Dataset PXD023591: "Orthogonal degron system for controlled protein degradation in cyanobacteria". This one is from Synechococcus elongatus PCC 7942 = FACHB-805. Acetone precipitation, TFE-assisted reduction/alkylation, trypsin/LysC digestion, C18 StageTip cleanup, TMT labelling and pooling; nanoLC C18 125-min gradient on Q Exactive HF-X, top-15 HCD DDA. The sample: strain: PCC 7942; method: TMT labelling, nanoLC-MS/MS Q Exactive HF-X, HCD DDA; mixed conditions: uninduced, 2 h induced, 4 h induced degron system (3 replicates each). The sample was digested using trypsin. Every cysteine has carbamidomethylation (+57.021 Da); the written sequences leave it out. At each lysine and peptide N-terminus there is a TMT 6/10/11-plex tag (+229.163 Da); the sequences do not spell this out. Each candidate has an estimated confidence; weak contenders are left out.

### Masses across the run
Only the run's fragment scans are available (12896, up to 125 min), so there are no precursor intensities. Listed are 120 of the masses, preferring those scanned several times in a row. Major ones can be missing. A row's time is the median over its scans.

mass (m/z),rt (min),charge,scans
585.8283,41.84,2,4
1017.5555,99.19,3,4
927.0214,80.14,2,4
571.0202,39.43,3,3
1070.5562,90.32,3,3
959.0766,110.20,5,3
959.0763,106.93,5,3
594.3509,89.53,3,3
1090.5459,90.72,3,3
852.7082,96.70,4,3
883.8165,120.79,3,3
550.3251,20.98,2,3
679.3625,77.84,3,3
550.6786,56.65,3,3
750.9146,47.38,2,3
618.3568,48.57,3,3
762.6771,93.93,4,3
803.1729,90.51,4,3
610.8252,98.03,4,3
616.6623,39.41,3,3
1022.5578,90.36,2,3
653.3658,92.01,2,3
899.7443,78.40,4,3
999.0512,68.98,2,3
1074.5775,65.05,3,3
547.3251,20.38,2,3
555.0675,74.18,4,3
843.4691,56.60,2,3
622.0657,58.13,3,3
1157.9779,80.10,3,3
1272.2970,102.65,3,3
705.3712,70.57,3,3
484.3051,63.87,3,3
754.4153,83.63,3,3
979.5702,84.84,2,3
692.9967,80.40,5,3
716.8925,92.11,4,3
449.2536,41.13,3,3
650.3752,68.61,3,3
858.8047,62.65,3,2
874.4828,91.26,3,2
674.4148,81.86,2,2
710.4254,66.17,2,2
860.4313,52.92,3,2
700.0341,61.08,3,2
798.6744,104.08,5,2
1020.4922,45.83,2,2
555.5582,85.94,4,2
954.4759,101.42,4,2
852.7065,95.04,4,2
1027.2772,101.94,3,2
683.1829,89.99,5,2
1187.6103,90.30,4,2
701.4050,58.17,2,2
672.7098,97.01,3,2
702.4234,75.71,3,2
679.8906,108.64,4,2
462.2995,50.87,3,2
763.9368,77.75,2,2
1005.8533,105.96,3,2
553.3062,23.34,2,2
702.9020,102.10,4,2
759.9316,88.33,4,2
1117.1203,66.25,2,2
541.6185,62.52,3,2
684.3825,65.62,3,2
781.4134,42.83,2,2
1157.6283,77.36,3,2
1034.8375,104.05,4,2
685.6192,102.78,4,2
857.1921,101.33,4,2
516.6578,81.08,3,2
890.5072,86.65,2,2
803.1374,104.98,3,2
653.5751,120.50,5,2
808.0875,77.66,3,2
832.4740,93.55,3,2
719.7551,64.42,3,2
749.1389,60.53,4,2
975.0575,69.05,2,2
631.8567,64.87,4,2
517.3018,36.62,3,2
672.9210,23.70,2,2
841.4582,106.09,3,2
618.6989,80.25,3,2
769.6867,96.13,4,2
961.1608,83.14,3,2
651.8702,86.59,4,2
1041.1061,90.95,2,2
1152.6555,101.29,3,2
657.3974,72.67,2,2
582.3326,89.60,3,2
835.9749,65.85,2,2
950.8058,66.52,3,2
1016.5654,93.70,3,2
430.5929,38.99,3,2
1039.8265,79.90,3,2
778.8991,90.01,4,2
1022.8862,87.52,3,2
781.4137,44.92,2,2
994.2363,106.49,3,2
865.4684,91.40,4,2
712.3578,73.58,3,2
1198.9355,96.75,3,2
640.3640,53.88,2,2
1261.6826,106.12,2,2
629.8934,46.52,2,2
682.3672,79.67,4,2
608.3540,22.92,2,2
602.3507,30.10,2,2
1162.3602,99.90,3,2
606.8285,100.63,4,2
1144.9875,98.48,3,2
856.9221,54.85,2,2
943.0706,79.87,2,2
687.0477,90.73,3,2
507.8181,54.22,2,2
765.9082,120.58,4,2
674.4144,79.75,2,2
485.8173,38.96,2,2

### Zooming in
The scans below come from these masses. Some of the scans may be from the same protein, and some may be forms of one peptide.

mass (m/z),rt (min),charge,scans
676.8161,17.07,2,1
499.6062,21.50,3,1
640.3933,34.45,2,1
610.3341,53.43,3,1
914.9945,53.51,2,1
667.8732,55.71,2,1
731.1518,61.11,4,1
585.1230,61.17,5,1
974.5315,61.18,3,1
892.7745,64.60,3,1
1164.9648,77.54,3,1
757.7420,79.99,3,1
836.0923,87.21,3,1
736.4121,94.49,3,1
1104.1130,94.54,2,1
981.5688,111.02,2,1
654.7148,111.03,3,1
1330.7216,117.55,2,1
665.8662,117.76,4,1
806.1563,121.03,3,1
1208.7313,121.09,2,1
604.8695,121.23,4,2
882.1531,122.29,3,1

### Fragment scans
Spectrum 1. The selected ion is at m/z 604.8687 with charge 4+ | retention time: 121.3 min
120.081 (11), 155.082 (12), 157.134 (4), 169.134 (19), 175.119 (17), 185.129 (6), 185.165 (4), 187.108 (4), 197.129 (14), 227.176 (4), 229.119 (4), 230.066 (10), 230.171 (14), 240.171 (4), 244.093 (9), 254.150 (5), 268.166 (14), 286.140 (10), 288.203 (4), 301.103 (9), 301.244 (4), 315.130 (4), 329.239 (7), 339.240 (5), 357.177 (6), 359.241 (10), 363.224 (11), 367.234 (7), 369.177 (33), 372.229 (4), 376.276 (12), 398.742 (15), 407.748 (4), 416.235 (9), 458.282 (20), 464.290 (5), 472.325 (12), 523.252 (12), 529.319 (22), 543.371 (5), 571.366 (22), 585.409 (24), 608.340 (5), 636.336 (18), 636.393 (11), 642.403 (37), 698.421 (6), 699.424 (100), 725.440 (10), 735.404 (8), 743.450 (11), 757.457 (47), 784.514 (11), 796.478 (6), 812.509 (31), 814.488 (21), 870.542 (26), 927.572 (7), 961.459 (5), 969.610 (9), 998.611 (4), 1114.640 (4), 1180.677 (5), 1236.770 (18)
Call: VELAGIPVGDPGLVLGDLIALR
How sure: firm, 99%
Protein: Putative OxPP cycle protein OpcA (opcA, Q54709)
Fragment assignments: 175.119 -> y1, 288.203 -> y2, 359.241 -> y3, 472.325 -> y4, 585.409 -> y5, 757.457 -> y7, 870.542 -> y8, 969.610 -> y9, 1236.770 -> y12, 329.239 -> b1, 458.282 -> b2, 571.366 -> b3, 642.403 -> b4, 699.424 -> b5, 812.509 -> b6, 1180.677 -> b10, 301.244 -> a1, 543.371 -> a3, 784.514 -> a6, 155.082 -> int. PG, 157.134 -> int. LA-CO, 169.134 -> int. PV-CO, 185.129 -> int. LA, 197.129 -> int. PV, 227.176 -> int. LI, 229.119 -> int. DL, 254.150 -> int. PVG, 268.166 -> int. GIP, 286.140 -> int. LGD, 367.234 -> int. GIPV, 369.177 -> int. PVGD, 523.252 -> int. PVGDPG, 230.171 -> cleaved tag

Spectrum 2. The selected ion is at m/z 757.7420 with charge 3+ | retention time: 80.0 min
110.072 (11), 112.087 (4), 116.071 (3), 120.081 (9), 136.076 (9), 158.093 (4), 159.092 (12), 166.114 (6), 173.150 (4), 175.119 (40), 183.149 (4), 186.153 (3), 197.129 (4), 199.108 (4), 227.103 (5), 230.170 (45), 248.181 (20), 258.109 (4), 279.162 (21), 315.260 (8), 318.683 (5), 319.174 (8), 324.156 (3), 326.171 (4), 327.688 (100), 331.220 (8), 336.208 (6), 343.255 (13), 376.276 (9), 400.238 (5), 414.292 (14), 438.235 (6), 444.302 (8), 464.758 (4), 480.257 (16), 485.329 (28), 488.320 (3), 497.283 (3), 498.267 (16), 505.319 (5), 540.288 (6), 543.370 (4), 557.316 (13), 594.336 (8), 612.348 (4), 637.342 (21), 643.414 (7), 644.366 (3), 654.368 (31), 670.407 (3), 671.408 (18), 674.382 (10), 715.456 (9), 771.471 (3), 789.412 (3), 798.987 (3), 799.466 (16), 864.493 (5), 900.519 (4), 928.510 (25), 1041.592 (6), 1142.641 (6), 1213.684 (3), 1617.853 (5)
Call: LAAWQELTAAAFDPPERR
How sure: firm, 99%
Protein: Putative OxPP cycle protein OpcA (opcA, Q54709)
Fragment assignments: 175.119 -> y1, 331.220 -> y2, 166.114 -> y2++, 557.316 -> y4, 279.162 -> y4++, 654.368 -> y5, 327.688 -> y5++, 343.255 -> b1, 414.292 -> b2, 485.329 -> b3, 671.408 -> b4, 799.466 -> b5, 928.510 -> b6, 1041.592 -> b7, 1142.641 -> b8, 1213.684 -> b9, 1617.853 -> b13, 158.093 -> y1-NH3, 540.288 -> y4-NH3, 637.342 -> y5-NH3, 318.683 -> y5-H2O++, 319.174 -> y5-NH3++, 315.260 -> a1, 643.414 -> a4, 771.471 -> a5, 900.519 -> a6, 199.108 -> int. PE-CO, 227.103 -> int. PE, 258.109 -> int. QE, 324.156 -> int. PPE, 480.257 -> int. PPER, 112.087 -> imm(R-NH3), 120.081 -> imm(F), 159.092 -> imm(W), 230.170 -> cleaved tag

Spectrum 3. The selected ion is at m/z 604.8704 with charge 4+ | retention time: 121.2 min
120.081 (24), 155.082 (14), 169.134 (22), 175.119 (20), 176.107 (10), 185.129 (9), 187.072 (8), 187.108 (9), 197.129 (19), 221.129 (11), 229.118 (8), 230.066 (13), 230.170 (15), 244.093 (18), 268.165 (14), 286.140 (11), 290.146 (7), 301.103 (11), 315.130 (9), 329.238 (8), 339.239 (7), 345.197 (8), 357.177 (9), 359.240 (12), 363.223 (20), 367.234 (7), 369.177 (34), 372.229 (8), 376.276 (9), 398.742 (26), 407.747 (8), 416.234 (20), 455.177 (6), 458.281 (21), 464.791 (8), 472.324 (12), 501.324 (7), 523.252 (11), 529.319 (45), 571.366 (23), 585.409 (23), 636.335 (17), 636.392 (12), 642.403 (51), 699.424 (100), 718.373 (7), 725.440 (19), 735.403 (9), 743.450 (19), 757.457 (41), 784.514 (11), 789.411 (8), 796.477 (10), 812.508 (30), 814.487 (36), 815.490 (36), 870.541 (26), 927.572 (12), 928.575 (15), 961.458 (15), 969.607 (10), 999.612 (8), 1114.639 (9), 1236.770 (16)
Same precursor as scan 1 and at about the same time. The peaks in common include scan 1's y1, y3, y4, y5, y7, y8, y9 and y12.
Call: VELAGIPVGDPGLVLGDLIALR
How sure: good, 90%
Protein: Putative OxPP cycle protein OpcA (opcA, Q54709)
Fragment assignments: 175.119 -> y1, 359.240 -> y3, 472.324 -> y4, 585.409 -> y5, 757.457 -> y7, 870.541 -> y8, 969.607 -> y9, 1236.770 -> y12, 329.238 -> b1, 458.281 -> b2, 571.366 -> b3, 642.403 -> b4, 699.424 -> b5, 812.508 -> b6, 784.514 -> a6, 268.165 -> int. GIP, 286.140 -> int. LGD, 367.234 -> int. GIPV, 369.177 -> int. PVGD, 523.252 -> int. PVGDPG, 230.170 -> cleaved tag

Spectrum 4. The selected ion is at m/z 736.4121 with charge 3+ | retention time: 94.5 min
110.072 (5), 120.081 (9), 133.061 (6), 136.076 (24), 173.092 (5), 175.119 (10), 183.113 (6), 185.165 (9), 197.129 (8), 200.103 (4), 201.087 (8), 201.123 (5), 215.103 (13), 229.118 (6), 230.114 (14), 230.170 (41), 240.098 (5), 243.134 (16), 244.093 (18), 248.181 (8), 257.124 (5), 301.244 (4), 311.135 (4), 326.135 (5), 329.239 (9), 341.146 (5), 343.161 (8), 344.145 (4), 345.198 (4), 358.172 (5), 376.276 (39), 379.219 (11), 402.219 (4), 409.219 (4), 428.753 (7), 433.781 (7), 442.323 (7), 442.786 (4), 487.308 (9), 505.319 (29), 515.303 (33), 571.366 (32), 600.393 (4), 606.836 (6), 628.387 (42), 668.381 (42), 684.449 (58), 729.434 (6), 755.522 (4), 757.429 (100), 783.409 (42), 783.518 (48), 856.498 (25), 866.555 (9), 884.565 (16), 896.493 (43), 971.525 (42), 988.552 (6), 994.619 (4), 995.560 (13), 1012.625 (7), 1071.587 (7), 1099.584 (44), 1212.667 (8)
Call: DGLLEVDQLVIDYEK
How sure: firm, 99%
Protein: Putative OxPP cycle protein OpcA (opcA, Q54709)
Fragment assignments: 376.276 -> y1, 505.319 -> y2, 668.381 -> y3, 783.409 -> y4, 896.493 -> y5, 995.560 -> y6, 345.198 -> b1, 402.219 -> b2, 515.303 -> b3, 628.387 -> b4, 757.429 -> b5, 856.498 -> b6, 971.525 -> b7, 1099.584 -> b8, 1212.667 -> b9, 487.308 -> a3, 600.393 -> a4, 729.434 -> a5, 1071.587 -> a8, 201.123 -> int. EV-CO, 215.103 -> int. VD, 229.118 -> int. EV, 243.134 -> int. LE, 244.093 -> int. DQ, 326.135 -> int. EVD-H2O, 343.161 -> int. VDQ, 344.145 -> int. EVD, 136.076 -> imm(Y), 230.170 -> cleaved tag
Probable co-eluting peptide: VLELVTQQAEL (2+, m/z 736.43): 442.323 -> b2, 571.366 -> b3, 684.449 -> b4, 783.518 -> b5, 884.565 -> b6, 1012.625 -> b7

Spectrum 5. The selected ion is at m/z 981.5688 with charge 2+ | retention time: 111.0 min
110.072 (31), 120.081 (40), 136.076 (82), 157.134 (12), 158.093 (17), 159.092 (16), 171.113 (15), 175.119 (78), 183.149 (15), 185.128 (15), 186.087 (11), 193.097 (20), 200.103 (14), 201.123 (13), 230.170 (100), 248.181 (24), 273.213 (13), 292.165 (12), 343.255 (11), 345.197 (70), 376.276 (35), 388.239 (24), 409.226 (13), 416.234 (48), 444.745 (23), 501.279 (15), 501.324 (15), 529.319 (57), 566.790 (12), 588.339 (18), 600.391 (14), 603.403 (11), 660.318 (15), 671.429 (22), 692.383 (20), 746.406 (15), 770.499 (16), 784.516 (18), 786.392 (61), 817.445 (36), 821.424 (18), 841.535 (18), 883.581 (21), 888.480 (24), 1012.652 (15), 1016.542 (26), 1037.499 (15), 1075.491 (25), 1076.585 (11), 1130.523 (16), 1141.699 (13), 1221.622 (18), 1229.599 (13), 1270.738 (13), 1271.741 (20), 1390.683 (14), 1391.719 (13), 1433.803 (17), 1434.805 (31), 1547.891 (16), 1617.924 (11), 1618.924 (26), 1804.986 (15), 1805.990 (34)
Call: DALYEESLAVIAVALR
How sure: good, 90%
Protein: Putative OxPP cycle protein OpcA (opcA, Q54709)
Fragment assignments: 175.119 -> y1, 1012.652 -> y10, 1141.699 -> y11, 1270.738 -> y12, 1433.803 -> y13, 1617.924 -> y15, 345.197 -> b1, 416.234 -> b2, 529.319 -> b3, 692.383 -> b4, 821.424 -> b5, 1037.499 -> b7, 1221.622 -> b9, 158.093 -> y1-NH3, 388.239 -> a2, 501.324 -> a3, 136.076 -> imm(Y), 230.170 -> cleaved tag

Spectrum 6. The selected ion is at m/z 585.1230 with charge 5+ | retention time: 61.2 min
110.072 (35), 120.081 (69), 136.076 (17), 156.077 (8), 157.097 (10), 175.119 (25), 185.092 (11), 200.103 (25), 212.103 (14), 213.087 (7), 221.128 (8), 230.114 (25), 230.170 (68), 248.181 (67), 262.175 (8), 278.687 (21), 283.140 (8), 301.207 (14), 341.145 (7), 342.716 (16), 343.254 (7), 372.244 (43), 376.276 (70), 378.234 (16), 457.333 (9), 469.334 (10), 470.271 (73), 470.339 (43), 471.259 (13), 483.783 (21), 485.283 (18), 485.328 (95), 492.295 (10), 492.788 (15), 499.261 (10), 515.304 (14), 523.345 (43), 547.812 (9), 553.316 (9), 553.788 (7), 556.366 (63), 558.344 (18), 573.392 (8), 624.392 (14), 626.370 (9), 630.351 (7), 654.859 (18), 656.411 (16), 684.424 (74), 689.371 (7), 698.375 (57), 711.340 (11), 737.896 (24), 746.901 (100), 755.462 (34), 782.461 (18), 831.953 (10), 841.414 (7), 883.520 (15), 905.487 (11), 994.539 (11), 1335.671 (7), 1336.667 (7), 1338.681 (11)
Call: AAIAQAQTQFGLPSTGRPDSATFK
How sure: firm, 99%
Protein: Putative OxPP cycle protein OpcA (opcA, Q54709)
Fragment assignments: 376.276 -> y1, 523.345 -> y2, 262.175 -> y2++, 624.392 -> y3, 782.461 -> y5, 994.539 -> y7, 654.859 -> y10++, 698.375 -> y11++, 746.901 -> y12++, 831.953 -> y14++, 905.487 -> y15++, 301.207 -> b1, 372.244 -> b2, 485.328 -> b3, 556.366 -> b4, 684.424 -> b5, 755.462 -> b6, 883.520 -> b7, 689.371 -> y11-H2O++, 737.896 -> y12-H2O++, 457.333 -> a3, 157.097 -> int. PS-CO, 185.092 -> int. PS, 200.103 -> int. AQ, 212.103 -> int. QT-H2O, 213.087 -> int. PD, 230.114 -> int. QT, 499.261 -> int. PSTGR, 120.081 -> imm(F), 230.170 -> cleaved tag

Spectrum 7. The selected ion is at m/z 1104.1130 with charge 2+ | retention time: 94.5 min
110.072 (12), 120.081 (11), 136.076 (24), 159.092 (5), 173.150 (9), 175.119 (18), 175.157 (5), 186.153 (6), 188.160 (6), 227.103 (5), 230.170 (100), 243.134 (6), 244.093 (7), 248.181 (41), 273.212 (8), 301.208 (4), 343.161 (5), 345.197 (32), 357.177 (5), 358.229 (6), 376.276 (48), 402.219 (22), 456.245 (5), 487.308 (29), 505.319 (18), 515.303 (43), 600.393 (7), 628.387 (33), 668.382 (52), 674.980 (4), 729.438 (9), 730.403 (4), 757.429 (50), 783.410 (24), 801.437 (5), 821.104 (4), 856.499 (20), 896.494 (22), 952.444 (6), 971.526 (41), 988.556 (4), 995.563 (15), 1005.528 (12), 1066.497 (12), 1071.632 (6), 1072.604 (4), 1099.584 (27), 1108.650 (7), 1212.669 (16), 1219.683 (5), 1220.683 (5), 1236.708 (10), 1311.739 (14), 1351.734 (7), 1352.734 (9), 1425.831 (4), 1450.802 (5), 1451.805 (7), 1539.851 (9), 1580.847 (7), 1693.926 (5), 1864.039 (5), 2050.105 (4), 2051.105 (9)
The same neutral mass as scan 4, at another charge and at about the same time. Shared peaks include scan 4's b8, b9, y1, y2, y3, y4, y5 and y6.
Call: DGLLEVDQLVIDYEK
How sure: firm, 99%
Protein: Putative OxPP cycle protein OpcA (opcA, Q54709)
Fragment assignments: 376.276 -> y1, 505.319 -> y2, 668.382 -> y3, 783.410 -> y4, 896.494 -> y5, 995.563 -> y6, 1108.650 -> y7, 1236.708 -> y8, 1351.734 -> y9, 1450.802 -> y10, 345.197 -> b1, 402.219 -> b2, 515.303 -> b3, 628.387 -> b4, 757.429 -> b5, 856.499 -> b6, 971.526 -> b7, 1099.584 -> b8, 1212.669 -> b9, 1311.739 -> b10, 1539.851 -> b12, 1219.683 -> y8-NH3, 487.308 -> a3, 600.393 -> a4, 729.438 -> a5, 243.134 -> int. LE, 244.093 -> int. DQ, 343.161 -> int. VDQ, 357.177 -> int. DQL, 456.245 -> int. VDQL, 136.076 -> imm(Y), 230.170 -> cleaved tag, 1220.683 -> y8-NH3 isotope, 1352.734 -> y9 isotope, 1451.805 -> y10 isotope

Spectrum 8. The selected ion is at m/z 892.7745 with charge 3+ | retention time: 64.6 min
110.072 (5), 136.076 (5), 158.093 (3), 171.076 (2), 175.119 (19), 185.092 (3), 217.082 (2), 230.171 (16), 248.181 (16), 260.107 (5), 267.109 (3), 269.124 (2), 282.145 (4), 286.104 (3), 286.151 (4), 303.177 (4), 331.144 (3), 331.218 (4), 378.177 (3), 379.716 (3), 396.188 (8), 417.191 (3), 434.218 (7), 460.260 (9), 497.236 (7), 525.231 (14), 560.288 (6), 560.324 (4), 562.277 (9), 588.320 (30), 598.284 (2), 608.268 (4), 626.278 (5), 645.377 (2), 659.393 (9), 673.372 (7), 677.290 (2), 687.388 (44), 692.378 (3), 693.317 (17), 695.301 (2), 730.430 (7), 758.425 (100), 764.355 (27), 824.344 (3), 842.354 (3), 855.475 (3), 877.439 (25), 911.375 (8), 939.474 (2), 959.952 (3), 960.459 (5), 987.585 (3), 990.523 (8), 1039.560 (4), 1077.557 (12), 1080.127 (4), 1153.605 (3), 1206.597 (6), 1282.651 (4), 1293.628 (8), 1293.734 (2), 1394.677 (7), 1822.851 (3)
Call: TEQVAPPSNETSESLLAMQMQR
How sure: firm, 99%
Protein: Putative OxPP cycle protein OpcA (opcA, Q54709)
Fragment assignments: 175.119 -> y1, 303.177 -> y2, 434.218 -> y3, 562.277 -> y4, 693.317 -> y5, 764.355 -> y6, 877.439 -> y7, 990.523 -> y8, 1077.557 -> y9, 1206.597 -> y10, 1293.628 -> y11, 1394.677 -> y12, 959.952 -> y17++, 331.218 -> b1, 460.260 -> b2, 588.320 -> b3, 687.388 -> b4, 758.425 -> b5, 855.475 -> b6, 1039.560 -> b8, 1153.605 -> b9, 1282.651 -> b10, 158.093 -> y1-NH3, 286.151 -> y2-NH3, 417.191 -> y3-NH3, 560.324 -> a3, 659.393 -> a4, 730.430 -> a5, 185.092 -> int. PS, 217.082 -> int. SE, 260.107 -> int. MQ, 282.145 -> int. PPS, 331.144 -> int. AMQ, 396.188 -> int. PPSN, 525.231 -> int. PPSNE, 626.278 -> int. PPSNET, 230.171 -> cleaved tag, 960.459 -> y17++ isotope

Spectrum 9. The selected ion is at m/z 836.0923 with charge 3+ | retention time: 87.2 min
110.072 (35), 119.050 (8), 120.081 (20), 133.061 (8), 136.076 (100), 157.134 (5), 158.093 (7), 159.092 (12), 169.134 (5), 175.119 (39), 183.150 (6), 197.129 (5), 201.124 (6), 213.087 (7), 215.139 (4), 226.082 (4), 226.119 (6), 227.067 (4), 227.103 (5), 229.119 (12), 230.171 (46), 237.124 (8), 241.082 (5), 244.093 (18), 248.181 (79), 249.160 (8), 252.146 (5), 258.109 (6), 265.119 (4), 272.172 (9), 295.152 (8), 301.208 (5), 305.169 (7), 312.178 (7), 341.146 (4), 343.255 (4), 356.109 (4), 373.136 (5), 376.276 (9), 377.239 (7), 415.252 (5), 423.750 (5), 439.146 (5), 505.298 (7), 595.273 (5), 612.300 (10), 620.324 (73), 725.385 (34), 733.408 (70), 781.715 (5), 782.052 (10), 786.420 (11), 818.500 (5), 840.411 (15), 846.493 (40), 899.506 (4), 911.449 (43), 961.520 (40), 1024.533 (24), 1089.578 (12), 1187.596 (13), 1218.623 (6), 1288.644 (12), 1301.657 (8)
Call: FQDLIDQETYIADLNWHR
How sure: firm, 99%
Protein: Putative OxPP cycle protein OpcA (opcA, Q54709)
Fragment assignments: 175.119 -> y1, 312.178 -> y2, 612.300 -> y4, 725.385 -> y5, 840.411 -> y6, 911.449 -> y7, 1024.533 -> y8, 1187.596 -> y9, 1288.644 -> y10, 377.239 -> b1, 505.298 -> b2, 620.324 -> b3, 733.408 -> b4, 846.493 -> b5, 961.520 -> b6, 1089.578 -> b7, 1218.623 -> b8, 158.093 -> y1-NH3, 295.152 -> y2-NH3, 595.273 -> y4-NH3, 1301.657 -> b9-H2O, 818.500 -> a5, 201.124 -> int. DL-CO, 229.119 -> int. DL, 237.124 -> int. TY-CO, 244.093 -> int. QD, 258.109 -> int. QE, 265.119 -> int. TY, 373.136 -> int. DQE, 110.072 -> imm(H), 120.081 -> imm(F), 136.076 -> imm(Y), 159.092 -> imm(W), 230.171 -> cleaved tag

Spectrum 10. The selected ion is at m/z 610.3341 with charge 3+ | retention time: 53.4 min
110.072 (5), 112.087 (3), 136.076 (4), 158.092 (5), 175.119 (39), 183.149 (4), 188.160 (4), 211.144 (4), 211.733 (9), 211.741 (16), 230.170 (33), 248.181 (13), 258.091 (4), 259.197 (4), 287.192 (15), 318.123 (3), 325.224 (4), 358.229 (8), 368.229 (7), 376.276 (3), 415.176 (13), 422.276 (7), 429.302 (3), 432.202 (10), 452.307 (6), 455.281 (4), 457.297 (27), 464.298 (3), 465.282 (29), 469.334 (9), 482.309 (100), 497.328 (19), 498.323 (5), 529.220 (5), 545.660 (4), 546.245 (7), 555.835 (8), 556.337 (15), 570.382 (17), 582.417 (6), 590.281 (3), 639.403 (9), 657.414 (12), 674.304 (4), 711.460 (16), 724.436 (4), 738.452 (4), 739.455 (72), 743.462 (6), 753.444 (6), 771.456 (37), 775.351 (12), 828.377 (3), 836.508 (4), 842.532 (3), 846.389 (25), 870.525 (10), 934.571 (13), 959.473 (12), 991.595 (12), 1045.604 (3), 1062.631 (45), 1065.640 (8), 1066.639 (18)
Call: GAVLSNVIATQNPCR
How sure: firm, 99%
Protein: Putative OxPP cycle protein OpcA (opcA, Q54709)
Fragment assignments: 175.119 -> y1, 432.202 -> y3, 546.245 -> y4, 674.304 -> y5, 775.351 -> y6, 846.389 -> y7, 959.473 -> y8, 287.192 -> b1, 358.229 -> b2, 457.297 -> b3, 570.382 -> b4, 657.414 -> b5, 771.456 -> b6, 870.525 -> b7, 158.092 -> y1-NH3, 318.123 -> y2-NH3, 415.176 -> y3-NH3, 529.220 -> y4-NH3, 828.377 -> y7-H2O, 639.403 -> b5-H2O, 753.444 -> b6-H2O, 259.197 -> a1, 429.302 -> a3, 743.462 -> a6, 842.532 -> a7, 112.087 -> imm(R-NH3), 230.170 -> cleaved tag
Probable co-eluting peptide: GPILEPPIR (2+, m/z 610.88): 482.309 -> y4, 497.328 -> b3, 724.436 -> y6, 739.455 -> b5, 836.508 -> b6, 934.571 -> y8

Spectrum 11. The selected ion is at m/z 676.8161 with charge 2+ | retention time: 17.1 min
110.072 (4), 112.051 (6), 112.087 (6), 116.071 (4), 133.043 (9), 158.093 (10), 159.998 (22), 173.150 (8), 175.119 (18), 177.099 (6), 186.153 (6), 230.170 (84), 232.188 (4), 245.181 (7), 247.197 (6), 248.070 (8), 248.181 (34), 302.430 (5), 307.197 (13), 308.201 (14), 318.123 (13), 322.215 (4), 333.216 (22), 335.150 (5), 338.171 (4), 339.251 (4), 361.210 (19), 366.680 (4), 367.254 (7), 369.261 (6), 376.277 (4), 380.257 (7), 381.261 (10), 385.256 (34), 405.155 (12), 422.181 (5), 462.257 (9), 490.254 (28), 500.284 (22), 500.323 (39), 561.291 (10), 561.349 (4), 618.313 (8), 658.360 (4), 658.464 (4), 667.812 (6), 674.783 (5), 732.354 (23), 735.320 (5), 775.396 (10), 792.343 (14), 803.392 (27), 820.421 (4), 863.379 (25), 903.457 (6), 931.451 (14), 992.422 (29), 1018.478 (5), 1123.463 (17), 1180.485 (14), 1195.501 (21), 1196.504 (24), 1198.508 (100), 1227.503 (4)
Call: MEAGGGAQSCR
How sure: firm, 99%
Protein: Putative OxPP cycle protein OpcA (opcA, Q54709)
Fragment assignments: 175.119 -> y1, 335.150 -> y2, 422.181 -> y3, 735.320 -> y7, 792.343 -> y8, 863.379 -> y9, 992.422 -> y10, 361.210 -> b1, 490.254 -> b2, 561.291 -> b3, 618.313 -> b4, 732.354 -> b6, 803.392 -> b7, 931.451 -> b8, 1018.478 -> b9, 158.093 -> y1-NH3, 318.123 -> y2-NH3, 405.155 -> y3-NH3, 333.216 -> a1, 462.257 -> a2, 775.396 -> a7, 903.457 -> a8, 667.812 -> p-H2O++, 112.087 -> imm(R-NH3), 133.043 -> imm(C(cam)), 230.170 -> cleaved tag

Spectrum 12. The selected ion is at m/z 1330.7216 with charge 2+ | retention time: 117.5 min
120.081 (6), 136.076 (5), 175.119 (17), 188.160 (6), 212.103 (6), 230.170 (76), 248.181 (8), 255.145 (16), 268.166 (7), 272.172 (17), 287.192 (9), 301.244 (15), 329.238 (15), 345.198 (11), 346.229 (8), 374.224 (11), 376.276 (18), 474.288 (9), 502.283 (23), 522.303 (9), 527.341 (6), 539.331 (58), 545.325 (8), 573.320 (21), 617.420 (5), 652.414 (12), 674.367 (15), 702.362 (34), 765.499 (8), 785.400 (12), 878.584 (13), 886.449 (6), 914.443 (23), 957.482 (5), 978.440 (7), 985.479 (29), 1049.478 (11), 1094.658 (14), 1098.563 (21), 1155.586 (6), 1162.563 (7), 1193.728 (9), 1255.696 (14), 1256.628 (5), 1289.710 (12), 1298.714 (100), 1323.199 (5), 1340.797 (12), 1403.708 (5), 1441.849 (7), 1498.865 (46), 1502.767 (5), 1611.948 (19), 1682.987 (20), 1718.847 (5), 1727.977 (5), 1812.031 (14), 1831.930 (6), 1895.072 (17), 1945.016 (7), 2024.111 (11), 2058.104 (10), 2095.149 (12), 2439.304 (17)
Call: GSQAEM[Oxidation]EAIGTFVSELLLPGLPR
How sure: firm, 99%
Protein: Putative OxPP cycle protein OpcA (opcA, Q54709)
Fragment assignments: 175.119 -> y1, 272.172 -> y2, 539.331 -> y5, 652.414 -> y6, 765.499 -> y7, 878.584 -> y8, 1094.658 -> y10, 1193.728 -> y11, 1340.797 -> y12, 1441.849 -> y13, 1498.865 -> y14, 1611.948 -> y15, 1682.987 -> y16, 1812.031 -> y17, 287.192 -> b1, 374.224 -> b2, 502.283 -> b3, 573.320 -> b4, 702.362 -> b5, 978.440 -> b7, 1049.478 -> b8, 1162.563 -> b9, 255.145 -> y2-NH3, 522.303 -> y5-NH3, 1895.072 -> y18-CH4SO, 2024.111 -> y19-CH4SO, 2095.149 -> y20-CH4SO, 785.400 -> b6-CH4SO, 914.443 -> b7-CH4SO, 985.479 -> b8-CH4SO, 1098.563 -> b9-CH4SO, 1155.586 -> b10-CH4SO, 1256.628 -> b11-CH4SO, 1403.708 -> b12-CH4SO, 1502.767 -> b13-CH4SO, 1718.847 -> b15-CH4SO, 1831.930 -> b16-CH4SO, 1945.016 -> b17-CH4SO, 2058.104 -> b18-CH4SO, 346.229 -> a2, 474.288 -> a3, 545.325 -> a4, 674.367 -> a5, 1298.714 -> p-CH4SO++, 268.166 -> int. LPG, 120.081 -> imm(F), 230.170 -> cleaved tag

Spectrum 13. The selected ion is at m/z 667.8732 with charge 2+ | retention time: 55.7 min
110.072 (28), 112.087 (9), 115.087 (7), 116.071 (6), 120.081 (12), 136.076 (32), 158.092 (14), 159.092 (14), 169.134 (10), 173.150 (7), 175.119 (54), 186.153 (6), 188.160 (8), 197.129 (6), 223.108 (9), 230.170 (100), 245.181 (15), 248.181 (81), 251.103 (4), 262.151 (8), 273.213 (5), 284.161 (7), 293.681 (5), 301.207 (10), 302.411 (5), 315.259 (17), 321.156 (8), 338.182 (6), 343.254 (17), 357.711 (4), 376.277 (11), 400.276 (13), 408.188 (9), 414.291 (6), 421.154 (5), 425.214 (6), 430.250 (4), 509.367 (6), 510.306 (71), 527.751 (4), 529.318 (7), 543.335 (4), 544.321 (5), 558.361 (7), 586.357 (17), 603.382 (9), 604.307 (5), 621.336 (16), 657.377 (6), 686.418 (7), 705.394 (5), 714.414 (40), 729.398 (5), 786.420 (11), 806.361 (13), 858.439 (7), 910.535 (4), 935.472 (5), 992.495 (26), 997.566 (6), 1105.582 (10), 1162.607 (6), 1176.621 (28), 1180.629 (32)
Call: LGWQPVSYR
How sure: firm, 99%
Protein: Putative OxPP cycle protein OpcA (opcA, Q54709)
Fragment assignments: 175.119 -> y1, 338.182 -> y2, 425.214 -> y3, 621.336 -> y5, 935.472 -> y7, 992.495 -> y8, 343.254 -> b1, 400.276 -> b2, 586.357 -> b3, 714.414 -> b4, 910.535 -> b6, 997.566 -> b7, 158.092 -> y1-NH3, 321.156 -> y2-NH3, 408.188 -> y3-NH3, 604.307 -> y5-NH3, 315.259 -> a1, 558.361 -> a3, 686.418 -> a4, 284.161 -> int. PVS, 112.087 -> imm(R-NH3), 136.076 -> imm(Y), 159.092 -> imm(W), 230.170 -> cleaved tag

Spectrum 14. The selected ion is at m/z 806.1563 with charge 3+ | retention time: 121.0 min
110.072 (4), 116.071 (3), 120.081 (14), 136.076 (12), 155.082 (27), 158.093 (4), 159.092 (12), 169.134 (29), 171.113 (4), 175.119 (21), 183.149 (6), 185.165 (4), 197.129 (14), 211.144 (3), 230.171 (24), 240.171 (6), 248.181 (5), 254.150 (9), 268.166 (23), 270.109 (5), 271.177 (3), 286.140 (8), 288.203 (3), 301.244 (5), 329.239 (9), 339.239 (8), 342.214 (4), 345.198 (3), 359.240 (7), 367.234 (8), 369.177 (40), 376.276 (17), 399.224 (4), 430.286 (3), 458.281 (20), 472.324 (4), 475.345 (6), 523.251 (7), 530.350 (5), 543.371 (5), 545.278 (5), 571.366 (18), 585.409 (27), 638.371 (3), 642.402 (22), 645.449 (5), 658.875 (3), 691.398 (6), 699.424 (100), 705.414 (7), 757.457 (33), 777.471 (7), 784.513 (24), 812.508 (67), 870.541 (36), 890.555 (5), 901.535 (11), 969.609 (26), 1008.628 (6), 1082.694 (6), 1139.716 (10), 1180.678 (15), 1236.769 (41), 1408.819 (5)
Same neutral mass as scan 1, at another charge and at about the same time. Recurring here: scan 1's y2, y3, y4, y5, y7, y8, y9 and y12.
Call: VELAGIPVGDPGLVLGDLIALR
How sure: firm, 99%
Protein: Putative OxPP cycle protein OpcA (opcA, Q54709)
Fragment assignments: 175.119 -> y1, 288.203 -> y2, 359.240 -> y3, 472.324 -> y4, 585.409 -> y5, 757.457 -> y7, 870.541 -> y8, 969.609 -> y9, 1082.694 -> y10, 1139.716 -> y11, 1236.769 -> y12, 1408.819 -> y14, 329.239 -> b1, 458.281 -> b2, 571.366 -> b3, 642.402 -> b4, 699.424 -> b5, 812.508 -> b6, 1008.628 -> b8, 1180.678 -> b10, 158.093 -> y1-NH3, 271.177 -> y2-NH3, 342.214 -> y3-NH3, 301.244 -> a1, 430.286 -> a2, 543.371 -> a3, 784.513 -> a6, 155.082 -> int. PG, 169.134 -> int. PV-CO, 171.113 -> int. GI, 183.149 -> int. IP-CO, 197.129 -> int. PV, 211.144 -> int. IP, 254.150 -> int. PVG, 268.166 -> int. GIP, 270.109 -> int. GDP, 286.140 -> int. LGD, 367.234 -> int. GIPV, 369.177 -> int. PVGD, 399.224 -> int. LGDL, 523.251 -> int. PVGDPG, 230.171 -> cleaved tag

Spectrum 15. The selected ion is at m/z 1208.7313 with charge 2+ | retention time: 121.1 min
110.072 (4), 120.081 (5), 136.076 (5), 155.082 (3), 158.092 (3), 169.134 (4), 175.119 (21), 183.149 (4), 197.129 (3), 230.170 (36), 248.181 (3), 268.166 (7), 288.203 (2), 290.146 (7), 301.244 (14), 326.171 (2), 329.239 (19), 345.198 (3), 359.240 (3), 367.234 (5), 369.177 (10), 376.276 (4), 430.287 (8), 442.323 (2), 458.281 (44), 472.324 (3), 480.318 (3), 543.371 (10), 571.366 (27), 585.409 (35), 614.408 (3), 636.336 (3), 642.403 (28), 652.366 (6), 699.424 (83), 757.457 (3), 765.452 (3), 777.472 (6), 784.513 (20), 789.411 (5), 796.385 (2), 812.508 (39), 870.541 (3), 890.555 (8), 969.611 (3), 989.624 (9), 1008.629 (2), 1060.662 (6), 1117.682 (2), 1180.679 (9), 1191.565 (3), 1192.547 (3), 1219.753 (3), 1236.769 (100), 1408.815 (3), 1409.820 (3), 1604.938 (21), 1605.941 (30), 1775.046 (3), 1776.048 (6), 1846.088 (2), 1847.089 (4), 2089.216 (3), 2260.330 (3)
The same neutral mass as scan 14, at another charge and at about the same time. Shared peaks include that scan's y3, y4, y5, y7, y8, y9, y12 and y14.
Call: VELAGIPVGDPGLVLGDLIALR
How sure: firm, 99%
Protein: Putative OxPP cycle protein OpcA (opcA, Q54709)
Fragment assignments: 175.119 -> y1, 288.203 -> y2, 359.240 -> y3, 472.324 -> y4, 585.409 -> y5, 757.457 -> y7, 870.541 -> y8, 969.611 -> y9, 1236.769 -> y12, 1408.815 -> y14, 1604.938 -> y16, 1775.046 -> y18, 1846.088 -> y19, 329.239 -> b1, 458.281 -> b2, 571.366 -> b3, 642.403 -> b4, 699.424 -> b5, 812.508 -> b6, 1008.629 -> b8, 1180.679 -> b10, 158.092 -> y1-NH3, 301.244 -> a1, 430.287 -> a2, 543.371 -> a3, 614.408 -> a4, 784.513 -> a6, 155.082 -> int. PG, 169.134 -> int. PV-CO, 197.129 -> int. PV, 268.166 -> int. GIP, 367.234 -> int. GIPV, 369.177 -> int. PVGD, 480.318 -> int. PGLVL, 230.170 -> cleaved tag, 1409.820 -> y14 isotope, 1605.941 -> y16 isotope, 1776.048 -> y18 isotope, 1847.089 -> y19 isotope

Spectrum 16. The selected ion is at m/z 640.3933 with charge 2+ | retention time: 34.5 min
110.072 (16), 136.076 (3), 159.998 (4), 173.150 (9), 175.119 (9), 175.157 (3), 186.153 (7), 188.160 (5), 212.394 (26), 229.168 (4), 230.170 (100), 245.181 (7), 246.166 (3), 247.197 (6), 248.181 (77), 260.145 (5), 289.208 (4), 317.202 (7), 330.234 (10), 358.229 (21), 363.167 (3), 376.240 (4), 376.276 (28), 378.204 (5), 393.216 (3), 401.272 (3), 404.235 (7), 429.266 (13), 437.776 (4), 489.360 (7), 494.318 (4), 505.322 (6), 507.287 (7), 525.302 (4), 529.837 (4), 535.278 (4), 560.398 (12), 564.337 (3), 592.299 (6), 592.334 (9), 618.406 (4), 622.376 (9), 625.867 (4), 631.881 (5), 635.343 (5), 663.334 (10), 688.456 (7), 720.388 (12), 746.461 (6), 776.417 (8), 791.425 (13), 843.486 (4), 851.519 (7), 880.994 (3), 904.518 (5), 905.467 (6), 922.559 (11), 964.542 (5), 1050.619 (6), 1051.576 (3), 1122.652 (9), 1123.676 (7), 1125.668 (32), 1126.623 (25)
Call: QAYQALK
How sure: firm, 99%
Protein: Putative OxPP cycle protein OpcA (opcA, Q54709)
Fragment assignments: 376.276 -> y1, 489.360 -> y2, 560.398 -> y3, 688.456 -> y4, 851.519 -> y5, 922.559 -> y6, 358.229 -> b1, 429.266 -> b2, 592.334 -> b3, 720.388 -> b4, 791.425 -> b5, 904.518 -> b6, 330.234 -> a1, 401.272 -> a2, 564.337 -> a3, 631.881 -> p-NH3++, 363.167 -> int. AYQ, 136.076 -> imm(Y), 230.170 -> cleaved tag
Probable co-eluting peptide: SSMGAIEK (2+, m/z 640.87): 404.235 -> b2, 505.322 -> y2, 535.278 -> b3, 592.299 -> b4, 618.406 -> y3, 663.334 -> b5, 746.461 -> y5, 776.417 -> b6

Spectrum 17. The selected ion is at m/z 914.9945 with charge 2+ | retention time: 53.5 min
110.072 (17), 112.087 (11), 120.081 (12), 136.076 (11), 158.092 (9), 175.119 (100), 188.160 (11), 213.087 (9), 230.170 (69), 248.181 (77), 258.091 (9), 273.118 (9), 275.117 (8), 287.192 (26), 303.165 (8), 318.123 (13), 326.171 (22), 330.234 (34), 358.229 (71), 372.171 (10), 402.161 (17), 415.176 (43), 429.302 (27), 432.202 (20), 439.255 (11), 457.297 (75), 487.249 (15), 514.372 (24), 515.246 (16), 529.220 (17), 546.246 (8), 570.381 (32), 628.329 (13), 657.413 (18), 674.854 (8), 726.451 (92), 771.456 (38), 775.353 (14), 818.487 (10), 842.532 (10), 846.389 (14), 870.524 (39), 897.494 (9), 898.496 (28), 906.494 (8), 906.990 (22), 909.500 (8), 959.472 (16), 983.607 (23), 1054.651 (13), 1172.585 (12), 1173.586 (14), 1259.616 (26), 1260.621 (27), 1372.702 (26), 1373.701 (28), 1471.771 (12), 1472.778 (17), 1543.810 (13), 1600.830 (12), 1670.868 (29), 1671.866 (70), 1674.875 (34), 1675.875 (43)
The same neutral mass as scan 10, in a different charge state and at about the same time. Shared peaks include that scan's b6, b7, y1, y3, y4, y6, y7 and y8.
Call: GAVLSNVIATQNPCR
How sure: firm, 99%
Protein: Putative OxPP cycle protein OpcA (opcA, Q54709)
Fragment assignments: 175.119 -> y1, 432.202 -> y3, 546.246 -> y4, 775.353 -> y6, 846.389 -> y7, 959.472 -> y8, 1172.585 -> y10, 1259.616 -> y11, 1372.702 -> y12, 1471.771 -> y13, 287.192 -> b1, 358.229 -> b2, 457.297 -> b3, 570.381 -> b4, 657.413 -> b5, 771.456 -> b6, 870.524 -> b7, 983.607 -> b8, 1054.651 -> b9, 158.092 -> y1-NH3, 318.123 -> y2-NH3, 415.176 -> y3-NH3, 529.220 -> y4-NH3, 330.234 -> a2, 429.302 -> a3, 842.532 -> a7, 258.091 -> int. PC, 112.087 -> imm(R-NH3), 230.170 -> cleaved tag, 1173.586 -> y10 isotope, 1260.621 -> y11 isotope, 1373.701 -> y12 isotope, 1472.778 -> y13 isotope

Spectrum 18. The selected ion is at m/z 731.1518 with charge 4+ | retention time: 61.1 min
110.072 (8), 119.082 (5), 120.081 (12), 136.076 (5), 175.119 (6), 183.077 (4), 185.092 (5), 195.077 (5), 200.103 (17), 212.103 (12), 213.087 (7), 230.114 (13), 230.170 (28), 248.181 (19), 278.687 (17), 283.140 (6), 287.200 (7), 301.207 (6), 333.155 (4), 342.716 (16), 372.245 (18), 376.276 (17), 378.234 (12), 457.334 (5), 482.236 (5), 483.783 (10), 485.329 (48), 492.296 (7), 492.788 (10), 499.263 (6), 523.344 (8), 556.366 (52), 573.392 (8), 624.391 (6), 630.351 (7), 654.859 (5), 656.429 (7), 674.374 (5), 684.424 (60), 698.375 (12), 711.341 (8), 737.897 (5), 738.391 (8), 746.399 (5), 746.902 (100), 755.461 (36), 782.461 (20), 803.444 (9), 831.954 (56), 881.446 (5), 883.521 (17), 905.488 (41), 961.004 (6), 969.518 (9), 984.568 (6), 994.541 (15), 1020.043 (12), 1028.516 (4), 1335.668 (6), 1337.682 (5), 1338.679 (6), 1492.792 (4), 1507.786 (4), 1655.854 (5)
The same neutral mass as scan 6, in a different charge state and at about the same time. The peaks in common include scan 6's y3, y5, y7, y10++, y11++, y12++, y14++ and y15++.
Call: AAIAQAQTQFGLPSTGRPDSATFK
How sure: firm, 99%
Protein: Putative OxPP cycle protein OpcA (opcA, Q54709)
Fragment assignments: 376.276 -> y1, 523.344 -> y2, 624.391 -> y3, 782.461 -> y5, 994.541 -> y7, 654.859 -> y10++, 698.375 -> y11++, 1492.792 -> y12, 746.902 -> y12++, 803.444 -> y13++, 831.954 -> y14++, 905.488 -> y15++, 969.518 -> y16++, 1020.043 -> y17++, 301.207 -> b1, 372.245 -> b2, 485.329 -> b3, 556.366 -> b4, 684.424 -> b5, 755.461 -> b6, 883.521 -> b7, 984.568 -> b8, 737.897 -> y12-H2O++, 738.391 -> y12-NH3++, 961.004 -> y16-NH3++, 457.334 -> a3, 656.429 -> a5, 185.092 -> int. PS, 200.103 -> int. AQ, 212.103 -> int. QT-H2O, 213.087 -> int. PD, 230.114 -> int. QT, 333.155 -> int. QFG, 499.263 -> int. PSTGR, 120.081 -> imm(F), 230.170 -> cleaved tag

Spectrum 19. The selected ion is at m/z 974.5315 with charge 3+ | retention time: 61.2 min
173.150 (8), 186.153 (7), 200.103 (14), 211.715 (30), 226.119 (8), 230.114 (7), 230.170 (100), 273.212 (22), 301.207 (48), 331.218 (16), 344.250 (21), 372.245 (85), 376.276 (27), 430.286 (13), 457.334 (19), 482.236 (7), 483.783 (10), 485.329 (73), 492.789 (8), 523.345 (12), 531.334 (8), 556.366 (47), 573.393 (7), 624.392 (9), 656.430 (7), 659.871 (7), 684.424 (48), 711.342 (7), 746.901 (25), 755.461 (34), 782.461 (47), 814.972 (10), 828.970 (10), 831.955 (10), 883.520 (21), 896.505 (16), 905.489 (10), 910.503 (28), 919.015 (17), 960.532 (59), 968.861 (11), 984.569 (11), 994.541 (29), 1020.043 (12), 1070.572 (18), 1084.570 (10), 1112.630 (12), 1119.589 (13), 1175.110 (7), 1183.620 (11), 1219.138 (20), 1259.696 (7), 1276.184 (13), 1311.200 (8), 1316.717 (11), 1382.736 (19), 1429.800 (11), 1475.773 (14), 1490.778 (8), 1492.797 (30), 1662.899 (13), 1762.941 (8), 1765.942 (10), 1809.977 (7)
Same neutral mass as scan 18, at another charge and at about the same time. Shared peaks include that scan's y3, y5, y7, y12, y12++, y14++, y15++ and y17++.
Call: AAIAQAQTQFGLPSTGRPDSATFK
How sure: firm, 99%
Protein: Putative OxPP cycle protein OpcA (opcA, Q54709)
Fragment assignments: 376.276 -> y1, 523.345 -> y2, 624.392 -> y3, 782.461 -> y5, 994.541 -> y7, 1492.797 -> y12, 746.901 -> y12++, 1662.899 -> y14, 831.955 -> y14++, 1809.977 -> y15, 905.489 -> y15++, 1020.043 -> y17++, 1119.589 -> y19++, 1183.620 -> y20++, 1219.138 -> y21++, 1311.200 -> y23++, 301.207 -> b1, 372.245 -> b2, 485.329 -> b3, 556.366 -> b4, 684.424 -> b5, 755.461 -> b6, 883.520 -> b7, 984.569 -> b8, 1112.630 -> b9, 1259.696 -> b10, 1316.717 -> b11, 1429.800 -> b12, 1070.572 -> b19++, 1475.773 -> y12-NH3, 1175.110 -> y20-NH3++, 273.212 -> a1, 344.250 -> a2, 457.334 -> a3, 656.430 -> a5, 968.861 -> p-NH3+++, 200.103 -> int. AQ, 230.114 -> int. QT, 230.170 -> cleaved tag

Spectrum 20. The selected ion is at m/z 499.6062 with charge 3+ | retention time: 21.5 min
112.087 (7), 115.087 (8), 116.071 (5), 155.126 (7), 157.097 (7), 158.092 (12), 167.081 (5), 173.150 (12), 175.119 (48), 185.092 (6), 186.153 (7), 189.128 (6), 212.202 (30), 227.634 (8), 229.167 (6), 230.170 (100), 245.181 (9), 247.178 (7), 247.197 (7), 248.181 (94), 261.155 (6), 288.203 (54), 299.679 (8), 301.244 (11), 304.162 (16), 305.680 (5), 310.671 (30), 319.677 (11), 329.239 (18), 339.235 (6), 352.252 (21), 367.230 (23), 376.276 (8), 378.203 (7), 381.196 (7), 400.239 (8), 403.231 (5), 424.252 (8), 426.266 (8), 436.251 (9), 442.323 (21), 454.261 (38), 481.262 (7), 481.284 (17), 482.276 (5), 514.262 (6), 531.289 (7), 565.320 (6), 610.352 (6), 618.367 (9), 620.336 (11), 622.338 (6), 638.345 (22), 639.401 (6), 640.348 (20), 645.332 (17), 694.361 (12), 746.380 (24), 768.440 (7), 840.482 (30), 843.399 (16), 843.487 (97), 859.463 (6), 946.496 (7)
Call: HSPSLTNQDLR
How sure: firm, 99%
Protein: Putative OxPP cycle protein OpcA (opcA, Q54709)
Fragment assignments: 175.119 -> y1, 288.203 -> y2, 403.231 -> y3, 531.289 -> y4, 645.332 -> y5, 746.380 -> y6, 859.463 -> y7, 946.496 -> y8, 367.230 -> b1, 454.261 -> b2, 227.634 -> b2++, 638.345 -> b4, 319.677 -> b4++, 158.092 -> y1-NH3, 514.262 -> y4-NH3, 436.251 -> b2-H2O, 620.336 -> b4-H2O, 310.671 -> b4-H2O++, 339.235 -> a1, 426.266 -> a2, 610.352 -> a4, 112.087 -> imm(R-NH3), 230.170 -> cleaved tag

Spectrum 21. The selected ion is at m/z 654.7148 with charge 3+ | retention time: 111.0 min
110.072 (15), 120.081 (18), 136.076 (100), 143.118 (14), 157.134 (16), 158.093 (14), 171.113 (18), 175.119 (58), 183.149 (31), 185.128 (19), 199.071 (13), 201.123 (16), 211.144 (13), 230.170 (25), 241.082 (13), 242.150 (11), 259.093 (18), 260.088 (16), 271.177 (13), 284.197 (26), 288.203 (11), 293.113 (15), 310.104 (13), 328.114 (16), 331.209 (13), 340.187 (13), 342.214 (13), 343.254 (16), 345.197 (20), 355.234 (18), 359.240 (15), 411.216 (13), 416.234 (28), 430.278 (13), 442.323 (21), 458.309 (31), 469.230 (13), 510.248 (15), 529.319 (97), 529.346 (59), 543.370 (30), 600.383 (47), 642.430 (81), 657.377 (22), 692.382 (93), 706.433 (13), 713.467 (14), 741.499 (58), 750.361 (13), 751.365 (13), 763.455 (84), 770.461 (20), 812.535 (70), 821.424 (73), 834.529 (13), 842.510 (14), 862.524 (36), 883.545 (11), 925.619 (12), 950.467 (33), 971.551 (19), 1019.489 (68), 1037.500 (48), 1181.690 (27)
The same neutral mass as scan 5, in a different charge state and at about the same time. Shared peaks include scan 5's b1, b2, b3, b4, b5, b7 and y1.
Call: DALYEESLAVIAVALR
How sure: good, 90%
Protein: Putative OxPP cycle protein OpcA (opcA, Q54709)
Fragment assignments: 175.119 -> y1, 288.203 -> y2, 359.240 -> y3, 458.309 -> y4, 529.346 -> y5, 642.430 -> y6, 741.499 -> y7, 812.535 -> y8, 925.619 -> y9, 345.197 -> b1, 416.234 -> b2, 529.319 -> b3, 692.382 -> b4, 821.424 -> b5, 950.467 -> b6, 1037.500 -> b7, 158.093 -> y1-NH3, 271.177 -> y2-NH3, 342.214 -> y3-NH3, 1019.489 -> b7-H2O, 143.118 -> int. AV-CO, 157.134 -> int. AL-CO, 171.113 -> int. AV, 185.128 -> int. AL, 201.123 -> int. SL, 241.082 -> int. EE-H2O, 242.150 -> int. AVA, 259.093 -> int. EE, 284.197 -> int. LAV, 293.113 -> int. YE, 355.234 -> int. AVIA, 136.076 -> imm(Y), 230.170 -> cleaved tag
Probable co-eluting peptide: LVTYGVVSGDITPIEEIGIVGVR (4+, m/z 654.63): 331.209 -> y3, 430.278 -> y4, 442.323 -> b2, 543.370 -> b3, 600.383 -> y6, 706.433 -> b4, 713.467 -> y7, 763.455 -> b5, 842.510 -> y8, 862.524 -> b6, 971.551 -> y9, 1181.690 -> y11

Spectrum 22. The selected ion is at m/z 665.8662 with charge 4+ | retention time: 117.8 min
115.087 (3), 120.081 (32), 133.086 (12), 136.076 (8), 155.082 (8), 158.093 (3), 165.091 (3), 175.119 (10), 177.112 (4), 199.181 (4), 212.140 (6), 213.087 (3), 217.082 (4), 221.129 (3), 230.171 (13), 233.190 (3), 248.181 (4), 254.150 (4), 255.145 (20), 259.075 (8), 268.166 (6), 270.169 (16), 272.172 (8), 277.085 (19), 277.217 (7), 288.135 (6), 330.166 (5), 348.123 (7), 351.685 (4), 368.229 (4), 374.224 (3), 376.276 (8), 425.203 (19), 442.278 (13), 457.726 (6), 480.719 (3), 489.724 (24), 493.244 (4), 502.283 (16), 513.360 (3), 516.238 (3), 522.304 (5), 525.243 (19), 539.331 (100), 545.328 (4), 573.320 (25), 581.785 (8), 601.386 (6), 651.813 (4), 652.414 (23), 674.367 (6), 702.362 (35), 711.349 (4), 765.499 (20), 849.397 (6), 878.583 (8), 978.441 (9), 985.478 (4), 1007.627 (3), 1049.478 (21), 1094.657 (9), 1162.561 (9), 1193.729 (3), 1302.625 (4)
The same neutral mass as scan 12, at another charge and at about the same time. Recurring here: that scan's y1, y2, y5, y6, y7, y8, y10 and y11.
Call: GSQAEM[Oxidation]EAIGTFVSELLLPGLPR
How sure: good, 90%
Protein: Putative OxPP cycle protein OpcA (opcA, Q54709)
Fragment assignments: 175.119 -> y1, 272.172 -> y2, 442.278 -> y4, 539.331 -> y5, 270.169 -> y5++, 652.414 -> y6, 765.499 -> y7, 878.583 -> y8, 1007.627 -> y9, 1094.657 -> y10, 1193.729 -> y11, 374.224 -> b2, 502.283 -> b3, 573.320 -> b4, 702.362 -> b5, 849.397 -> b6, 978.441 -> b7, 1049.478 -> b8, 1162.561 -> b9, 158.093 -> y1-NH3, 255.145 -> y2-NH3, 368.229 -> y3-NH3, 522.304 -> y5-NH3, 985.478 -> b8-CH4SO, 1302.625 -> b11-H2O, 545.328 -> a4, 674.367 -> a5, 155.082 -> int. PG, 217.082 -> int. SE, 259.075 -> int. EM[Oxidation]-H2O, 268.166 -> int. LPG, 277.085 -> int. EM[Oxidation], 330.166 -> int. SEL, 348.123 -> int. AEM[Oxidation], 120.081 -> imm(F), 230.171 -> cleaved tag

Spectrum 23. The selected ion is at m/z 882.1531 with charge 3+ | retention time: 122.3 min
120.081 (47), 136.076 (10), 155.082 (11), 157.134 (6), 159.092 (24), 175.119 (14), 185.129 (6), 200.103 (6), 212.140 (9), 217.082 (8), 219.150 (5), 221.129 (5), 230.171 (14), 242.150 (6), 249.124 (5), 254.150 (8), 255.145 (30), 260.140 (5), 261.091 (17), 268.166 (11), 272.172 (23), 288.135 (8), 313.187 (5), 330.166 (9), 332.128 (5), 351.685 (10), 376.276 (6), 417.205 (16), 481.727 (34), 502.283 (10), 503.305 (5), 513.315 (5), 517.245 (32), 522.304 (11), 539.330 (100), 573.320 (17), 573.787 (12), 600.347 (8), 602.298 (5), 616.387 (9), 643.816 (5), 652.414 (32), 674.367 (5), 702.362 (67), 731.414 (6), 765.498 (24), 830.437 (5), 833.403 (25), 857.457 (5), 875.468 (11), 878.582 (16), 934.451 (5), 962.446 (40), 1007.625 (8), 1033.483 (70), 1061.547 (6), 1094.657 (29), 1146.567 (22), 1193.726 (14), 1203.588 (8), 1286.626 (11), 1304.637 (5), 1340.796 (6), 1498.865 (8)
Relative to scan 12, this peptide measures about 15.99 Da lighter. Shared peaks include that scan's y5, y6, y7, y8, y10, y11, y12 and y14. Moved by the same mass: scan 12's b7 to 962.446, b8 to 1033.483, b9 to 1146.567.
Call: GSQAEMEAIGTFVSELLLPGLPR
How sure: good, 90%
Protein: Putative OxPP cycle protein OpcA (opcA, Q54709)
Fragment assignments: 175.119 -> y1, 272.172 -> y2, 539.330 -> y5, 652.414 -> y6, 765.498 -> y7, 878.582 -> y8, 1007.625 -> y9, 1094.657 -> y10, 1193.726 -> y11, 1340.796 -> y12, 1498.865 -> y14, 502.283 -> b3, 573.320 -> b4, 702.362 -> b5, 833.403 -> b6, 962.446 -> b7, 1033.483 -> b8, 1146.567 -> b9, 1203.588 -> b10, 1304.637 -> b11, 255.145 -> y2-NH3, 522.304 -> y5-NH3, 1286.626 -> b11-H2O, 674.367 -> a5, 934.451 -> a7, 155.082 -> int. PG, 157.134 -> int. AI-CO, 185.129 -> int. AI, 200.103 -> int. QA, 217.082 -> int. SE, 221.129 -> int. TF-CO, 242.150 -> int. AIG, 249.124 -> int. TF, 261.091 -> int. EM, 268.166 -> int. LPG, 330.166 -> int. SEL, 332.128 -> int. AEM, 120.081 -> imm(F), 230.171 -> cleaved tag

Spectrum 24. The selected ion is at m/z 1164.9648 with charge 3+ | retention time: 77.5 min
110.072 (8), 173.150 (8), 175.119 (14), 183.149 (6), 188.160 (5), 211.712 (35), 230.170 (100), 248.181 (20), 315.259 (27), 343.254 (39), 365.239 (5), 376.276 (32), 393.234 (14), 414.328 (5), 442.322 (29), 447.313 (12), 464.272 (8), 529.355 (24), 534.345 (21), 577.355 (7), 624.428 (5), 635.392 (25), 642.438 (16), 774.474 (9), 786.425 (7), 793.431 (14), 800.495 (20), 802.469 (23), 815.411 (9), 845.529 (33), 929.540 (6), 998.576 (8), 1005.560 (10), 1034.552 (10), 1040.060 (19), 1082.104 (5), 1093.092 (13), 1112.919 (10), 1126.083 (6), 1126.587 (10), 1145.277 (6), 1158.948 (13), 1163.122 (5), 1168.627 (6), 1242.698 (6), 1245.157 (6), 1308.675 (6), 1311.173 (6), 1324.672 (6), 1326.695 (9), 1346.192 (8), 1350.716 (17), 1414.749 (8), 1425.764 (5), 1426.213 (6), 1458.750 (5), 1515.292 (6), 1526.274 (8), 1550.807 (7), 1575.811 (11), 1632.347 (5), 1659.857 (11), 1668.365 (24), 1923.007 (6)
Call: IVSLCPTLEGDRPISAEVSAYCPITSAK
How sure: good, 90%
Protein: Putative OxPP cycle protein OpcA (opcA, Q54709)
Fragment assignments: 376.276 -> y1, 447.313 -> y2, 534.345 -> y3, 635.392 -> y4, 845.529 -> y6, 1005.560 -> y7, 1168.627 -> y8, 1326.695 -> y10, 1425.764 -> y11, 1923.007 -> y16, 1040.060 -> y17++, 1126.083 -> y19++, 1346.192 -> y23++, 1426.213 -> y24++, 1526.274 -> y26++, 1575.811 -> y27++, 343.254 -> b1, 442.322 -> b2, 529.355 -> b3, 642.438 -> b4, 802.469 -> b5, 1242.698 -> b9, 1414.749 -> b11, 1034.552 -> b17++, 1163.122 -> b20++, 1324.672 -> b22++, 1308.675 -> y10-H2O, 624.428 -> b4-H2O, 315.259 -> a1, 414.328 -> a2, 774.474 -> a5, 1158.948 -> p-H2O+++, 230.170 -> cleaved tag, 1126.587 -> y19++ isotope

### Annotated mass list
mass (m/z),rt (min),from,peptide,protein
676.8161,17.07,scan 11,MEAGGGAQSCR,opcA
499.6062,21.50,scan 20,HSPSLTNQDLR,opcA
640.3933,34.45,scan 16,QAYQALK,opcA
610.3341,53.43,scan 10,GAVLSNVIATQNPCR,opcA
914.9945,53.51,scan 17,GAVLSNVIATQNPCR,opcA
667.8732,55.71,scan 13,LGWQPVSYR,opcA
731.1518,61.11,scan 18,AAIAQAQTQFGLPSTGRPDSATFK,opcA
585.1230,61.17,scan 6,AAIAQAQTQFGLPSTGRPDSATFK,opcA
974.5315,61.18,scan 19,AAIAQAQTQFGLPSTGRPDSATFK,opcA
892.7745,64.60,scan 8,TEQVAPPSNETSESLLAMQMQR,opcA
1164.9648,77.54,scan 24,IVSLCPTLEGDRPISAEVSAYCPITSAK,opcA
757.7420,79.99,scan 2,LAAWQELTAAAFDPPERR,opcA
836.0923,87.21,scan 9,FQDLIDQETYIADLNWHR,opcA
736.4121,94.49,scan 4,DGLLEVDQLVIDYEK,opcA
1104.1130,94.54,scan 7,DGLLEVDQLVIDYEK,opcA
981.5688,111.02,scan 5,DALYEESLAVIAVALR,opcA
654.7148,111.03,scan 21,DALYEESLAVIAVALR,opcA
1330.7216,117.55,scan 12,GSQAEM[Oxidation]EAIGTFVSELLLPGLPR,opcA
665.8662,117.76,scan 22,GSQAEM[Oxidation]EAIGTFVSELLLPGLPR,opcA
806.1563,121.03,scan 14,VELAGIPVGDPGLVLGDLIALR,opcA
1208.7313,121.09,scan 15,VELAGIPVGDPGLVLGDLIALR,opcA
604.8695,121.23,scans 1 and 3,VELAGIPVGDPGLVLGDLIALR,opcA
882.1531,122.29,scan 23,GSQAEMEAIGTFVSELLLPGLPR,opcA

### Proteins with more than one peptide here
- Scans 1, 2, 3, 4, 5, 6, 7, 8, 9, 10, 11, 12, 13, 14, 15, 16, 17, 18, 19, 20, 21, 22, 23 and 24: 14 peptides of Putative OxPP cycle protein OpcA (opcA, Q54709). These scans cover residues 81-104, 108-168, 182-204, 246-296, 313-321, 344-365, 389-421 and 425-440 of its 445 residues.